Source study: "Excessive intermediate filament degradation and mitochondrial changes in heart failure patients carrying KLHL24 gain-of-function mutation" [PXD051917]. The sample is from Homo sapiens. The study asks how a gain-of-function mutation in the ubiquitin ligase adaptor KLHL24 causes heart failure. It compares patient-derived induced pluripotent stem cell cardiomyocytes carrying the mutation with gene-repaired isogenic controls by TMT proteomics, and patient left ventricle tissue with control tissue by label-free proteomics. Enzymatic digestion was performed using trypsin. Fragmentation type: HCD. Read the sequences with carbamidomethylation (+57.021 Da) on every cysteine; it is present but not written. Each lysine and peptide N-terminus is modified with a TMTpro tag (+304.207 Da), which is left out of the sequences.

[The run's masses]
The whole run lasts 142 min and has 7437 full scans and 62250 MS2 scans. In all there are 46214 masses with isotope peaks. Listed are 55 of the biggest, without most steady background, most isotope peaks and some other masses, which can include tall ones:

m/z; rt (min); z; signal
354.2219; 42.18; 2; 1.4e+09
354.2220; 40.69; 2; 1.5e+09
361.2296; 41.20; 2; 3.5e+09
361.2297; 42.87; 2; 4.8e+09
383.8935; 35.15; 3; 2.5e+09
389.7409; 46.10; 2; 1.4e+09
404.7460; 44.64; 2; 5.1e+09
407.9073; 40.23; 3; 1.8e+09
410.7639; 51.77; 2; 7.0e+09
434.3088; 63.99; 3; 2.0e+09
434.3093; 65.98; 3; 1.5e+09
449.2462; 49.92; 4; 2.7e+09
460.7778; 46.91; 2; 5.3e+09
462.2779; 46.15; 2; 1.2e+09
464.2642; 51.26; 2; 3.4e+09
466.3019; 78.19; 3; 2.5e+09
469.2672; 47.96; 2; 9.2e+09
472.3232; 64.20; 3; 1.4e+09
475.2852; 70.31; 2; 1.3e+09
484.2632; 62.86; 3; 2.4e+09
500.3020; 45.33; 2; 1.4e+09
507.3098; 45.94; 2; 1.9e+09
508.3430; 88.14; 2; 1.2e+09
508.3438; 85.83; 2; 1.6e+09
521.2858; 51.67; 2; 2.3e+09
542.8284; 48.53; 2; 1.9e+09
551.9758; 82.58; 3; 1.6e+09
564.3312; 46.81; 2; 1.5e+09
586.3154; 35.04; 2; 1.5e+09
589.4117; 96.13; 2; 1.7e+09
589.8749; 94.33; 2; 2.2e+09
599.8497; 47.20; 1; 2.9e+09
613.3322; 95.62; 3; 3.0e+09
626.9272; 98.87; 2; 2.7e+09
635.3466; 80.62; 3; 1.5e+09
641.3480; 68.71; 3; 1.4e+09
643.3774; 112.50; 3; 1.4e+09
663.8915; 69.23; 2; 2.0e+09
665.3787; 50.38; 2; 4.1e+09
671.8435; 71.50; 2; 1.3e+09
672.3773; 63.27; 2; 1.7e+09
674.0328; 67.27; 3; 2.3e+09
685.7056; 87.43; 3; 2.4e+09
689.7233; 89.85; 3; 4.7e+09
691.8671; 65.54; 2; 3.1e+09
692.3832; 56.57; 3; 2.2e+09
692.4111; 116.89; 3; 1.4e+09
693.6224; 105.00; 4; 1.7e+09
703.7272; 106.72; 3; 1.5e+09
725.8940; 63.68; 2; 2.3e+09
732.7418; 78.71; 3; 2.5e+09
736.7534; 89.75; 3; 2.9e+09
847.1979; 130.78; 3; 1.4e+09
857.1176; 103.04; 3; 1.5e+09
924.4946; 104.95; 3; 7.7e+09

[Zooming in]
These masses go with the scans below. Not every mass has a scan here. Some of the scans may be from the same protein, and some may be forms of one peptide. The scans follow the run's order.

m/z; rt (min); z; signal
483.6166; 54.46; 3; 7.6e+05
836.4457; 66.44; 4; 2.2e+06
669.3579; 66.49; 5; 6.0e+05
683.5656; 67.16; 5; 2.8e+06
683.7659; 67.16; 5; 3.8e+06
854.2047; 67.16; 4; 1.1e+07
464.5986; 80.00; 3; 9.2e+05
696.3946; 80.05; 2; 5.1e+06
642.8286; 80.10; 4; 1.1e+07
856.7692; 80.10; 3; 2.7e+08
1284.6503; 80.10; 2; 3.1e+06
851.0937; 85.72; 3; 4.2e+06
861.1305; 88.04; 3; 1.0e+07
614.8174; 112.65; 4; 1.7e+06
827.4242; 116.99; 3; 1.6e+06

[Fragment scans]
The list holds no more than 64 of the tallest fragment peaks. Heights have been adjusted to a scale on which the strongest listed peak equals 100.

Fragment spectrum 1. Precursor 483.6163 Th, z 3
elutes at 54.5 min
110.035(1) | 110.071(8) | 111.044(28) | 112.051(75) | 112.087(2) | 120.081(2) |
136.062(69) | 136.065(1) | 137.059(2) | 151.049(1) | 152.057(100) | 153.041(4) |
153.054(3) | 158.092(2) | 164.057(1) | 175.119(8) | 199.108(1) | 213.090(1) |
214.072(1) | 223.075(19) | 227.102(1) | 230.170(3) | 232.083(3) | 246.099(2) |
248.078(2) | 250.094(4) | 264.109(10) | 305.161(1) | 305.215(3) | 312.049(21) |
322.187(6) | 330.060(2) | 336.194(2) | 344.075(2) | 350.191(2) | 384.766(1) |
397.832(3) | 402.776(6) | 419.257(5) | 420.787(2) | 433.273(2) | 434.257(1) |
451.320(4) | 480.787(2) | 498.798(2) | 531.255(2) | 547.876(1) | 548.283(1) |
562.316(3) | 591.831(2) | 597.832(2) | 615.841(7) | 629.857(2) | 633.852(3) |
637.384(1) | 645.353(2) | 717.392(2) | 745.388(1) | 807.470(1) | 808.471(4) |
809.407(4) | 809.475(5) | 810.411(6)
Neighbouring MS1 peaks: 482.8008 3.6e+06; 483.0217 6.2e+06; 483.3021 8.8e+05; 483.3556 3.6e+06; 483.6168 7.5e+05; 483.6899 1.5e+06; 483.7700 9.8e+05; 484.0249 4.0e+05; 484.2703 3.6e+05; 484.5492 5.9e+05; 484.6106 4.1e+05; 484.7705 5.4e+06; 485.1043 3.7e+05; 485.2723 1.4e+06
Top hit: QEHIADK (90%)
From: BCL11 transcription factor A (BCL11A, Q9H165)
Peaks accounted for:
| m/z | ion |
|---|---|
| 110.071 | imm(H) |
| 305.215 | whole tag |
| 350.191 | b3²⁺ |
| 433.273 | b1 |
| 451.320 | y1 |
| 562.316 | b2 |
| 637.384 | y3 |

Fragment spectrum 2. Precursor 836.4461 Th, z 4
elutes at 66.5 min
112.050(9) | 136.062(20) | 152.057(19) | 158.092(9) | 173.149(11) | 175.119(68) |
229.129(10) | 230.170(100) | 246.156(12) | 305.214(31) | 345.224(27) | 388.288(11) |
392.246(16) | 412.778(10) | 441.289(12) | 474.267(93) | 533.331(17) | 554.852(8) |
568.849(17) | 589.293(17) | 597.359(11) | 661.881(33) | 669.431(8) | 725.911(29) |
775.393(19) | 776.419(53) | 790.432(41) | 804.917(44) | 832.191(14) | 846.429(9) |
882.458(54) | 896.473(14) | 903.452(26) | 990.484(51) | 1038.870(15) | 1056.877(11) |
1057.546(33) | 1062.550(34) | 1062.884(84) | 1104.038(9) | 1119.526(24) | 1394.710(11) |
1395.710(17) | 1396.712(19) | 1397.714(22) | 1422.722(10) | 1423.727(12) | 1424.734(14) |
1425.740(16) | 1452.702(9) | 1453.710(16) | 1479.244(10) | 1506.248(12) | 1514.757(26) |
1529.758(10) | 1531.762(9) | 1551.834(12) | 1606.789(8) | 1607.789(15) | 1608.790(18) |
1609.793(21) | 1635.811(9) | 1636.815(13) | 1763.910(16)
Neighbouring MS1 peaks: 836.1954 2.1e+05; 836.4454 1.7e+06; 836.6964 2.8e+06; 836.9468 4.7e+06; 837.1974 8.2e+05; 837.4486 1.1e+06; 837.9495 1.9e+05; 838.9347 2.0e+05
Top hit: SKGPSAGEQEPDKESGASVDEVAR (99%)
From: a variant or close relative of Methionine aminopeptidase 2 (METAP2, P50579)
Peaks accounted for:
| m/z | ion |
|---|---|
| 158.092 | y1-NH3 |
| 175.119 | y1 |
| 229.129 | y2-NH3 |
| 246.156 | y2 |
| 305.214 | whole tag |
| 345.224 | y3 |
| 392.246 | b1 |
| 412.778 | b2²⁺ |
| 441.289 | b3²⁺ |
| 474.267 | y4 |
| 533.331 | b5²⁺ |
| 568.849 | b6²⁺ |
| 589.293 | y5 |
| 597.359 | b7²⁺ |
| 661.881 | b8²⁺ |
| 725.911 | b9²⁺ |
| 775.393 | y7 |
| 776.419 | y12²⁺ |
| 790.432 | b10²⁺ |
| 832.191 | precursor-NH3⁴⁺ |
| 846.429 | y8 |
| 882.458 | y14²⁺ |
| 896.473 | b12²⁺ |
| 903.452 | y9 |
| 990.484 | y10 |
| 1056.877 | b23³⁺ |
| 1104.038 | y18²⁺ |
| 1119.526 | y11 |
| 1551.834 | y12 |
| 1763.910 | y14 |

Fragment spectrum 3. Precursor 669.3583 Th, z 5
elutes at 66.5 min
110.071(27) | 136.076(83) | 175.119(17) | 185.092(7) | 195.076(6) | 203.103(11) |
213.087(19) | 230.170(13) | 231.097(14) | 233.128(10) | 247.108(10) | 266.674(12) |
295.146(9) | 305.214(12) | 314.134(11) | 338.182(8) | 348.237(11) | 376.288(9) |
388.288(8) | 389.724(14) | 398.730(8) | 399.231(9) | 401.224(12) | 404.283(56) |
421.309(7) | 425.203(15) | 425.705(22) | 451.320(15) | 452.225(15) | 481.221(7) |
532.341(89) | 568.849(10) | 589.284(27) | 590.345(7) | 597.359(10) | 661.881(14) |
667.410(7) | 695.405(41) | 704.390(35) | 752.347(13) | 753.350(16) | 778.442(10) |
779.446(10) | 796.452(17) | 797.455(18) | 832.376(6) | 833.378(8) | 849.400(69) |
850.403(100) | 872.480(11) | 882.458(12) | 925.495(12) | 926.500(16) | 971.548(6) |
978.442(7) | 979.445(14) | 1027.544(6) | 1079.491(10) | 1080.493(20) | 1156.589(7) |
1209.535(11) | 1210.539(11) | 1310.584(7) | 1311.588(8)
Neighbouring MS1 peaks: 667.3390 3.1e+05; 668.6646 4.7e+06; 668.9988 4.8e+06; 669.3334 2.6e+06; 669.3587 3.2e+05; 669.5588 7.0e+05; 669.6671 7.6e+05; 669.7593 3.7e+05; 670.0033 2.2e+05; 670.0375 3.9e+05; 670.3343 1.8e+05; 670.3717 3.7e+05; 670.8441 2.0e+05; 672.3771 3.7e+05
The same neutral mass as scan 2, in a different charge state and at about the same time. Shared peaks include scan 2's b6²⁺, b7²⁺, b8²⁺, y1 and y14²⁺.
Top hit: SKGPSAGEQEPDKESGASVDEVAR (90%)
From: a variant or close relative of Methionine aminopeptidase 2 (METAP2, P50579)
Peaks accounted for:
| m/z | ion |
|---|---|
| 175.119 | y1 |
| 305.214 | whole tag |
| 452.225 | y9²⁺ |
| 568.849 | b6²⁺ |
| 597.359 | b7²⁺ |
| 661.881 | b8²⁺ |
| 882.458 | y14²⁺ |
Likely co-fragmented peptide: VQYTETEPYHNYR [z=3] - y2 338.182, b2 532.341, y4 589.284, b3 695.405, y5 752.347, b4 796.452, y6 849.400, b5 925.495, y7 978.442, y8 1079.491

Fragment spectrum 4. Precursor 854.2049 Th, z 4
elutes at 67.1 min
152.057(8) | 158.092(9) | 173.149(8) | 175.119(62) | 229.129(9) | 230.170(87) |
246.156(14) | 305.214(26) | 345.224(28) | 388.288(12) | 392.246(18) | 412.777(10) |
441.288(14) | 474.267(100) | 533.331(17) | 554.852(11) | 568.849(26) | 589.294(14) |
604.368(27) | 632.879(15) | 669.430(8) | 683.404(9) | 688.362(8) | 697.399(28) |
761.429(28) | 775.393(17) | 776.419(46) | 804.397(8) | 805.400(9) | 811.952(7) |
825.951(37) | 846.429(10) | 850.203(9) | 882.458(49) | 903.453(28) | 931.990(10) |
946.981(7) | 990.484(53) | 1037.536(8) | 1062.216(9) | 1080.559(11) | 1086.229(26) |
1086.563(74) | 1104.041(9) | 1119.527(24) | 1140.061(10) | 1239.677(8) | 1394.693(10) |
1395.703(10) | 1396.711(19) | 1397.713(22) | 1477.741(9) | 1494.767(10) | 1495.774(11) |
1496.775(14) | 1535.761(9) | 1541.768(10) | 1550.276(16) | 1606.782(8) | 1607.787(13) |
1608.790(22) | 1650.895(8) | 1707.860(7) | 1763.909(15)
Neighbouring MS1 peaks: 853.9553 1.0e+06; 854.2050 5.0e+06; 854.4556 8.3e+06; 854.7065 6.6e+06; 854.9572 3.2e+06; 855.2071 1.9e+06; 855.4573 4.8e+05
Top hit: SKGPSAAGEQEPDKESGASVDEVAR (99%)
From: Methionine aminopeptidase 2 (METAP2, P50579)
Peaks accounted for:
| m/z | ion |
|---|---|
| 158.092 | y1-NH3 |
| 175.119 | y1 |
| 229.129 | y2-NH3 |
| 246.156 | y2 |
| 305.214 | whole tag |
| 345.224 | y3 |
| 392.246 | b1 |
| 412.777 | b2²⁺ |
| 441.288 | b3²⁺ |
| 474.267 | y4 |
| 533.331 | b5²⁺ |
| 568.849 | b6²⁺ |
| 589.294 | y5 |
| 604.368 | b7²⁺ |
| 632.879 | b8²⁺ |
| 688.362 | y6 |
| 697.399 | b9²⁺ |
| 761.429 | b10²⁺ |
| 775.393 | y7 |
| 776.419 | y12²⁺ |
| 825.951 | b11²⁺ |
| 846.429 | y8 |
| 882.458 | y14²⁺ |
| 903.453 | y9 |
| 931.990 | b13²⁺ |
| 946.981 | y15²⁺ |
| 990.484 | y10 |
| 1080.559 | b24³⁺ |
| 1104.041 | y18²⁺ |
| 1119.527 | y11 |
| 1650.895 | b11 |
| 1763.909 | y14 |

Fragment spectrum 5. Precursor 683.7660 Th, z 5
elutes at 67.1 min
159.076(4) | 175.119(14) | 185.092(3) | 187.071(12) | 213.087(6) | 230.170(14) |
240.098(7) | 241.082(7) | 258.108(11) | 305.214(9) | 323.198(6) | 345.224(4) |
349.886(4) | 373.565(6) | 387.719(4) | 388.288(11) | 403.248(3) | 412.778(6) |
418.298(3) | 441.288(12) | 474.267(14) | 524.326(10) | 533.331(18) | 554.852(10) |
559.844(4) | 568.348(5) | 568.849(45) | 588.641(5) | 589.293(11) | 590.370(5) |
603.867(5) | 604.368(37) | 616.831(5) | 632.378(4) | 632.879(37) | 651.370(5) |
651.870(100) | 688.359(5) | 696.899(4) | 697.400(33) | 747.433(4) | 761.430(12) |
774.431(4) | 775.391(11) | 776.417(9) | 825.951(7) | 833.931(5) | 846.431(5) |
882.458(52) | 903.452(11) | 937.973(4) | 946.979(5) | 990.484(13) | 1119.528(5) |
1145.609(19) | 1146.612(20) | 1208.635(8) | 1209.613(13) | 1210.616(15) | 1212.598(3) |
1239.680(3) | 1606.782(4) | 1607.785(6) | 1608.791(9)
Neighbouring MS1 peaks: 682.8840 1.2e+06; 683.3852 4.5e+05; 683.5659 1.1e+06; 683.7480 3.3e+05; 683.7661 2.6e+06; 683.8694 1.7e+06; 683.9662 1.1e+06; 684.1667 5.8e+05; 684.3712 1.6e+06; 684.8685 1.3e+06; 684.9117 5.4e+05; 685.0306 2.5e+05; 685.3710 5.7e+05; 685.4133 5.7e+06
Top hit: SKGPSAAGEQEPDKESGASVDEVAR selected as M+1 (99%)
From: Methionine aminopeptidase 2 (METAP2, P50579)
Peaks accounted for:
| m/z | ion |
|---|---|
| 159.076 | SA internal |
| 175.119 | y1 |
| 185.092 | PS internal |
| 187.071 | GE internal |
| 213.087 | PD internal |
| 240.098 | EQ-H2O internal |
| 258.108 | EQ internal |
| 305.214 | whole tag |
| 345.224 | y3 |
| 412.778 | b2²⁺ |
| 441.288 | b3²⁺ |
| 474.267 | y4 |
| 524.326 | b5-H2O²⁺ |
| 533.331 | b5²⁺ |
| 559.844 | b6-H2O²⁺ |
| 568.849 | b6²⁺ |
| 588.641 | y14³⁺ |
| 589.293 | y5 |
| 604.368 | b7²⁺ |
| 632.879 | b8²⁺ |
| 688.359 | y6 |
| 697.400 | b9²⁺ |
| 761.430 | b10²⁺ |
| 774.431 | EPDK internal |
| 775.391 | y7 |
| 776.417 | y12²⁺ |
| 825.951 | b11²⁺ |
| 833.931 | y13²⁺ |
| 846.431 | y8 |
| 882.458 | y14²⁺ |
| 903.452 | y9 |
| 937.973 | y15-H2O²⁺ |
| 946.979 | y15²⁺ |
| 990.484 | y10 |
| 1119.528 | y11 |

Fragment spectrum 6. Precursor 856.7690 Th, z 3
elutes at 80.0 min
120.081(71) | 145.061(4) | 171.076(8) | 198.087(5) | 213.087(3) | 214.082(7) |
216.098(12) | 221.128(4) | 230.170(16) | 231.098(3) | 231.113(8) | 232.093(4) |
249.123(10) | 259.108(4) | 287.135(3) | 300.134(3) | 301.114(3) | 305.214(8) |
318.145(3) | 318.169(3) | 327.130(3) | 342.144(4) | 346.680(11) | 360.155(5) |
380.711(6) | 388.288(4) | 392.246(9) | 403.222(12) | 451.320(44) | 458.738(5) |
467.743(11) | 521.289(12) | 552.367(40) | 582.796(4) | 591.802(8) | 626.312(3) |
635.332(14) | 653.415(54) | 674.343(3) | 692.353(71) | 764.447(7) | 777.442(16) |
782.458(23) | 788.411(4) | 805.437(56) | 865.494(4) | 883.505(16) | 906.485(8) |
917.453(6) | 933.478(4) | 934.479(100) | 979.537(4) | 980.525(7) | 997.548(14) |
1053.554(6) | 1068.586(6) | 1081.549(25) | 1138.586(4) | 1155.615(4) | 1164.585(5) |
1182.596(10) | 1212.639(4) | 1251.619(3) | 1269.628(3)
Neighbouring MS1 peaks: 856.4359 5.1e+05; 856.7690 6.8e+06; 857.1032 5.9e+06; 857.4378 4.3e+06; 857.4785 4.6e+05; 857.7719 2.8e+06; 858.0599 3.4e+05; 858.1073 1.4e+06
Top hit: SENGLEFTSSGSANTETTK (99%)
From: Non-selective voltage-gated ion channel VDAC1 (VDAC1, P21796)
Peaks accounted for:
| m/z | ion |
|---|---|
| 120.081 | imm(F) |
| 145.061 | SG internal |
| 198.087 | NT-H2O internal |
| 213.087 | TE-H2O internal |
| 214.082 | SSG-H2O internal |
| 216.098 | NT internal |
| 221.128 | FT-CO internal |
| 231.098 | TE internal |
| 231.113 | FT-H2O internal |
| 232.093 | SSG internal |
| 249.123 | FT internal |
| 287.135 | ANT internal |
| 301.114 | ENG internal |
| 305.214 | whole tag |
| 392.246 | b1 |
| 451.320 | y1 |
| 521.289 | b2 |
| 552.367 | y2 |
| 635.332 | b3 |
| 653.415 | y3 |
| 674.343 | b4-H2O |
| 692.353 | b4 |
| 764.447 | y4-H2O |
| 777.442 | a5 |
| 782.458 | y4 |
| 788.411 | b5-NH3 |
| 805.437 | b5 |
| 865.494 | y5-H2O |
| 883.505 | y5 |
| 906.485 | a6 |
| 917.453 | b6-NH3 |
| 934.479 | b6 |
| 979.537 | y6-H2O |
| 980.525 | y6-NH3 |
| 997.548 | y6 |
| 1053.554 | a7 |
| 1068.586 | y7 |
| 1081.549 | b7 |
| 1138.586 | y8-NH3 |
| 1155.615 | y8 |
| 1164.585 | b8-H2O |
| 1182.596 | b8 |
| 1212.639 | y9 |
| 1251.619 | b9-H2O |
| 1269.628 | b9 |

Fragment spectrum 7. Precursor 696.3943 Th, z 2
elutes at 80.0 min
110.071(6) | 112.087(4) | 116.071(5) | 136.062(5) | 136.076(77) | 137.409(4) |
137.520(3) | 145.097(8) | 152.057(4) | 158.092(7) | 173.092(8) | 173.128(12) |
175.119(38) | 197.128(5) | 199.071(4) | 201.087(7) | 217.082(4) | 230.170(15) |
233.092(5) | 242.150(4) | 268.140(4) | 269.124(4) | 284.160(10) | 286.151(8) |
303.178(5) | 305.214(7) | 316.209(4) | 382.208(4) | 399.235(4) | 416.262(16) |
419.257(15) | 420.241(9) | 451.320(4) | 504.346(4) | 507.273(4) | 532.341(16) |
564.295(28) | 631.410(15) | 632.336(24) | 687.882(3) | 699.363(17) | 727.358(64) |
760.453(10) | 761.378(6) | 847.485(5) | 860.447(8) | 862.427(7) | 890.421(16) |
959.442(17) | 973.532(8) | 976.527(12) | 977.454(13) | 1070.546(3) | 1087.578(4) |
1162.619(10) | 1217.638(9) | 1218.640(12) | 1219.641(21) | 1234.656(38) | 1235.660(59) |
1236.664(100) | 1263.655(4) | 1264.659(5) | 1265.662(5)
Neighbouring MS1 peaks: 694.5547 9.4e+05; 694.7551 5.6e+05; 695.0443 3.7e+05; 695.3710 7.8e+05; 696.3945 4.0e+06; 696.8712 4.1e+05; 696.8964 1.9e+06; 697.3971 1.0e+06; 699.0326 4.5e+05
Top hit: NLVESELQR (99%)
From: Coiled-coil and C2 domain-containing protein 1A (CC2D1A, Q6P1N0)
Peaks accounted for:
| m/z | ion |
|---|---|
| 112.087 | imm(R-NH3) |
| 158.092 | y1-NH3 |
| 175.119 | y1 |
| 286.151 | y2-NH3 |
| 303.178 | y2 |
| 305.214 | whole tag |
| 399.235 | y3-NH3 |
| 416.262 | y3 |
| 419.257 | b1 |
| 504.346 | a2 |
| 532.341 | b2 |
| 631.410 | b3 |
| 632.336 | y5 |
| 687.882 | precursor-NH3²⁺ |
| 760.453 | b4 |
| 761.378 | y6 |
| 847.485 | b5 |
| 860.447 | y7 |
| 973.532 | y8 |
| 976.527 | b6 |

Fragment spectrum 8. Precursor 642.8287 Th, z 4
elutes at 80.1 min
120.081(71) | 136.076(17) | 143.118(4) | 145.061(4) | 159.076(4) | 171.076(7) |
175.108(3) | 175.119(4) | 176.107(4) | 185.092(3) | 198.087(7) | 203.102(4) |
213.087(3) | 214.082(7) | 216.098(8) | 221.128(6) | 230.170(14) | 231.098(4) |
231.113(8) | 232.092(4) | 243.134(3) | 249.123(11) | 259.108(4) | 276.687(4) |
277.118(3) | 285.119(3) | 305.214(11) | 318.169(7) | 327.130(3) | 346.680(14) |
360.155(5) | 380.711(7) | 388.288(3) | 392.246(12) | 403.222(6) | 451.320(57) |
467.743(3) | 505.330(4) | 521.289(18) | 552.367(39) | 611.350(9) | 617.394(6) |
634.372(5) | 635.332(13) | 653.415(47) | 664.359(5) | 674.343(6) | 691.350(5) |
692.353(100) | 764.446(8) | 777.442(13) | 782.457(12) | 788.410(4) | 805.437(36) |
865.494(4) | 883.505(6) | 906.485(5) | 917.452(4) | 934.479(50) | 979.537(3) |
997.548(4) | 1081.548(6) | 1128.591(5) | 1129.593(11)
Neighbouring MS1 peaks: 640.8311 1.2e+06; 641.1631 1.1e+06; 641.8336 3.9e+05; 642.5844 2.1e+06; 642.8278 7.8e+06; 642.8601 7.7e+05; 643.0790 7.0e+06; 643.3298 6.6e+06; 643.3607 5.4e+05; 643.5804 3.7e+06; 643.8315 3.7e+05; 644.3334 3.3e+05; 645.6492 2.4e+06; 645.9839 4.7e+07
The same neutral mass as scan 6, at another charge and at about the same time. Recurring here: scan 6's b6, b7, y1, y2, y3, y4, y5 and y6.
Top hit: SENGLEFTSSGSANTETTK (99%)
From: Non-selective voltage-gated ion channel VDAC1 (VDAC1, P21796)
Peaks accounted for:
| m/z | ion |
|---|---|
| 120.081 | imm(F) |
| 145.061 | SG internal |
| 159.076 | SA internal |
| 175.108 | TT-CO internal |
| 185.092 | TT-H2O internal |
| 198.087 | NT-H2O internal |
| 203.102 | TT internal |
| 213.087 | TE-H2O internal |
| 214.082 | SSG-H2O internal |
| 216.098 | NT internal |
| 221.128 | FT-CO internal |
| 231.098 | TE internal |
| 231.113 | FT-H2O internal |
| 232.092 | SSG internal |
| 243.134 | LE internal |
| 249.123 | FT internal |
| 259.108 | EF-H2O internal |
| 276.687 | y2²⁺ |
| 277.118 | EF internal |
| 305.214 | whole tag |
| 392.246 | b1 |
| 451.320 | y1 |
| 521.289 | b2 |
| 552.367 | y2 |
| 635.332 | b3 |
| 653.415 | y3 |
| 664.359 | a4 |
| 674.343 | b4-H2O |
| 692.353 | b4 |
| 764.446 | y4-H2O |
| 777.442 | a5 |
| 782.457 | y4 |
| 788.410 | b5-NH3 |
| 805.437 | b5 |
| 865.494 | y5-H2O |
| 883.505 | y5 |
| 906.485 | a6 |
| 917.452 | b6-NH3 |
| 934.479 | b6 |
| 979.537 | y6-H2O |
| 997.548 | y6 |
| 1081.548 | b7 |

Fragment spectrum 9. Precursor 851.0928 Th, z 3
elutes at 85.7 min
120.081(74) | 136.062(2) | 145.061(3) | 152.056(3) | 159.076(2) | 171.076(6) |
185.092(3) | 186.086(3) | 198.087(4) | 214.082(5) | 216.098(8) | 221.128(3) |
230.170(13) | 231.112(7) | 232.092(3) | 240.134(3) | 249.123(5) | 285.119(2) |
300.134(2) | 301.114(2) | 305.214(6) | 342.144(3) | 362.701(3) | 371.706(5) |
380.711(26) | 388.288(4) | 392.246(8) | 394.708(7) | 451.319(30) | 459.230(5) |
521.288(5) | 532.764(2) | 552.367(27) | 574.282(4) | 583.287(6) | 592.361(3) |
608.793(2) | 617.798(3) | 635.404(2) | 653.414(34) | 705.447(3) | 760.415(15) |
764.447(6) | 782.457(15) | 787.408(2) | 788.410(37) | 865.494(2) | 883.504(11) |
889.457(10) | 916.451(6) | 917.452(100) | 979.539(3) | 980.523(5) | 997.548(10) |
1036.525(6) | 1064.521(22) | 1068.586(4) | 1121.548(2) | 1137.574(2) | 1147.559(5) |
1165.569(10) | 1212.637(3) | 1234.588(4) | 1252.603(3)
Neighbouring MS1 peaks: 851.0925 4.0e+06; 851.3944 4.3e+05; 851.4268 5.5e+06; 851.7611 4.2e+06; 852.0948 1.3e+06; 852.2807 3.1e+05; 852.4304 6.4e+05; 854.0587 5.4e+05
Against scan 6, this peptide measures about 17.03 Da lighter. Shared peaks include that scan's y1, y2, y3, y4, y5, y6, y7 and y9. Moved by the same mass: scan 6's b5 to 788.410, b6 to 917.452, b7 to 1064.521, b8 to 1165.569, b9 to 1252.603.
Top hit: SEN(-nh3)GLEFTSSGSANTETTK (70%)
From: Non-selective voltage-gated ion channel VDAC1 (VDAC1, P21796), if the peptide is right
Peaks accounted for:
| m/z | ion |
|---|---|
| 120.081 | imm(F) |
| 145.061 | SG internal |
| 159.076 | SA internal |
| 186.086 | AN internal |
| 198.087 | NT-H2O internal |
| 214.082 | SSG-H2O internal |
| 216.098 | NT internal |
| 221.128 | FT-CO internal |
| 231.112 | FT-H2O internal |
| 232.092 | SSG internal |
| 249.123 | FT internal |
| 305.214 | whole tag |
| 392.246 | b1 |
| 451.319 | y1 |
| 521.288 | b2 |
| 552.367 | y2 |
| 635.404 | y3-H2O |
| 653.414 | y3 |
| 760.415 | a5 |
| 764.447 | y4-H2O |
| 782.457 | y4 |
| 788.410 | b5 |
| 865.494 | y5-H2O |
| 883.504 | y5 |
| 889.457 | a6 |
| 917.452 | b6 |
| 979.539 | y6-H2O |
| 980.523 | y6-NH3 |
| 997.548 | y6 |
| 1036.525 | a7 |
| 1064.521 | b7 |
| 1068.586 | y7 |
| 1137.574 | a8 |
| 1147.559 | b8-H2O |
| 1165.569 | b8 |
| 1212.637 | y9 |
| 1234.588 | b9-H2O |
| 1252.603 | b9 |

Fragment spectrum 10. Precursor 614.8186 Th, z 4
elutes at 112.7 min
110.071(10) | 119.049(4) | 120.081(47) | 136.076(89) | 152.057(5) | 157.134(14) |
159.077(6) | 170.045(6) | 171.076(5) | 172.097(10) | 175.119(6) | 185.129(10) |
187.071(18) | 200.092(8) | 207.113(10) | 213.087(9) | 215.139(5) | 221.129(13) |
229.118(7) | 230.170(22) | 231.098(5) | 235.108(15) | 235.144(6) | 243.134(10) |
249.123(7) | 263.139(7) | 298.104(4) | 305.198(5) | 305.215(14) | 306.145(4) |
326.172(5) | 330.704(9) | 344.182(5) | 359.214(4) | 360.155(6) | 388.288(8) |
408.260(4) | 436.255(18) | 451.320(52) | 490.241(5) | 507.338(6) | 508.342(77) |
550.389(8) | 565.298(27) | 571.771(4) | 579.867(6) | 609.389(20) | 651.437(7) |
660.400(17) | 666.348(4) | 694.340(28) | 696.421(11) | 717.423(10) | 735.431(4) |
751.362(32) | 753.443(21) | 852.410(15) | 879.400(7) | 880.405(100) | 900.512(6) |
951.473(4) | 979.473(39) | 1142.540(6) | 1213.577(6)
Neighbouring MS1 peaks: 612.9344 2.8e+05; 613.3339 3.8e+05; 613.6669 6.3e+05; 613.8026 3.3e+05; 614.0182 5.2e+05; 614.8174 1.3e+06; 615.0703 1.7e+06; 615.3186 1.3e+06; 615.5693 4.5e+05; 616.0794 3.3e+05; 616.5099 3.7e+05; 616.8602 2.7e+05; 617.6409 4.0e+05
Top hit: MEEGEVYAIETFGSTGK (99%)
From: Methionine aminopeptidase 2 (METAP2, P50579)
Peaks accounted for:
| m/z | ion |
|---|---|
| 120.081 | imm(F) |
| 136.076 | imm(Y) |
| 157.134 | AI-CO internal |
| 159.077 | TG internal |
| 185.129 | AI internal |
| 187.071 | EG internal |
| 207.113 | YA-CO internal |
| 213.087 | ET-H2O internal |
| 215.139 | IE-CO internal |
| 221.129 | TF-CO internal |
| 229.118 | EV internal |
| 231.098 | ET internal |
| 235.108 | YA internal |
| 235.144 | VY-CO internal |
| 243.134 | IE internal |
| 249.123 | TF internal |
| 263.139 | VY internal |
| 305.198 | y3²⁺ |
| 305.215 | whole tag |
| 306.145 | TFG internal |
| 326.172 | IET-H2O internal |
| 344.182 | IET internal |
| 408.260 | a1 |
| 436.255 | b1 |
| 451.320 | y1 |
| 508.342 | y2 |
| 565.298 | b2 |
| 609.389 | y3 |
| 666.348 | a3 |
| 694.340 | b3 |
| 696.421 | y4 |
| 735.431 | y5-H2O |
| 751.362 | b4 |
| 753.443 | y5 |
| 852.410 | a5 |
| 880.405 | b5 |
| 900.512 | y6 |
| 951.473 | a6 |
| 979.473 | b6 |
| 1142.540 | b7 |
| 1213.577 | b8 |

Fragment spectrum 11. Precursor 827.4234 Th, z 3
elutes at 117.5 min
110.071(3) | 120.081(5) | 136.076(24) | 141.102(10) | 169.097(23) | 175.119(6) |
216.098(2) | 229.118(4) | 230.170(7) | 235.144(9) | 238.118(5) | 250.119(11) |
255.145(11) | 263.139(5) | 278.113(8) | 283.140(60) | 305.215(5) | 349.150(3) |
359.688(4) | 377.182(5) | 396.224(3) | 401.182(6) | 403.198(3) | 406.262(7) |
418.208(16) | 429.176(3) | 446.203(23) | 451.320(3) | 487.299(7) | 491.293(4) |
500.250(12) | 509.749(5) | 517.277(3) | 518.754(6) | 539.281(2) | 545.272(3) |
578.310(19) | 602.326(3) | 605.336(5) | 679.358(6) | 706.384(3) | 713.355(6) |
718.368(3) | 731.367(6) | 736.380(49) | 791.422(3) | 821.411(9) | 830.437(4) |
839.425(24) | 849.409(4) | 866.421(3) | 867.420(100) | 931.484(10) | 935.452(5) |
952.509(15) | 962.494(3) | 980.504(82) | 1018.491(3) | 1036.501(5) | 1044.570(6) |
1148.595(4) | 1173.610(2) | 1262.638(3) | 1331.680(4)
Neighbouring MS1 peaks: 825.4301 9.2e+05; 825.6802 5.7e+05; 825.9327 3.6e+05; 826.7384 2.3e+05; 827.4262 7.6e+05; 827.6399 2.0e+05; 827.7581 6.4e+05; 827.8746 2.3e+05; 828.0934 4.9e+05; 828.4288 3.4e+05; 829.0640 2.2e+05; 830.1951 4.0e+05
Top hit: WNTDNTLGTEITVEDQLAR (99%)
From: Non-selective voltage-gated ion channel VDAC1 (VDAC1, P21796)
Peaks accounted for:
| m/z | ion |
|---|---|
| 175.119 | y1 |
| 305.215 | whole tag |
| 487.299 | y4 |
| 491.293 | b1 |
| 602.326 | y5 |
| 605.336 | b2 |
| 706.384 | b3 |
| 713.355 | y6-H2O |
| 731.367 | y6 |
| 821.411 | b4 |
| 830.437 | y7 |
| 931.484 | y8 |
| 935.452 | b5 |
| 1018.491 | b6-H2O |
| 1036.501 | b6 |
| 1044.570 | y9 |
| 1173.610 | y10 |
| 1331.680 | y12 |

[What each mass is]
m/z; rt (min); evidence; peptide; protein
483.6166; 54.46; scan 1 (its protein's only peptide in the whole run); QEHIADK; BCL11A (rests on one peptide)
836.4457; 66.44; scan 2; SKGPSAGEQEPDKESGASVDEVAR; a variant or close relative of METAP2
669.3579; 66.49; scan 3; SKGPSAGEQEPDKESGASVDEVAR; a variant or close relative of METAP2
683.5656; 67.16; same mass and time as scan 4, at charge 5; SKGPSAAGEQEPDKESGASVDEVAR; METAP2
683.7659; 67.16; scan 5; SKGPSAAGEQEPDKESGASVDEVAR selected as M+1; METAP2
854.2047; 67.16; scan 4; SKGPSAAGEQEPDKESGASVDEVAR; METAP2
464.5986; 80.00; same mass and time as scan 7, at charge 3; NLVESELQR; CC2D1A
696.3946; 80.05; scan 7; NLVESELQR; CC2D1A
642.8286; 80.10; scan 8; SENGLEFTSSGSANTETTK; VDAC1
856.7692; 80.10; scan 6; SENGLEFTSSGSANTETTK; VDAC1
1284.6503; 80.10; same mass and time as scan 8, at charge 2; SENGLEFTSSGSANTETTK; VDAC1
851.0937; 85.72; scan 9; SEN(-nh3)GLEFTSSGSANTETTK (uncertain); VDAC1, if the peptide is right
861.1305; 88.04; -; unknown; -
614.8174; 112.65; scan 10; MEEGEVYAIETFGSTGK; METAP2
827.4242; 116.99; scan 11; WNTDNTLGTEITVEDQLAR; VDAC1

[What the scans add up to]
- Scans 2, 3, 4, 5 and 10: 3 peptides of Methionine aminopeptidase 2 (METAP2, P50579) or of its close relatives.
- Scans 6, 8 and 11: 2 peptides of Non-selective voltage-gated ion channel VDAC1 (VDAC1, P21796). These scans cover residues 35-53 and 75-93 of its 283 residues. Scan 9 may belong here too.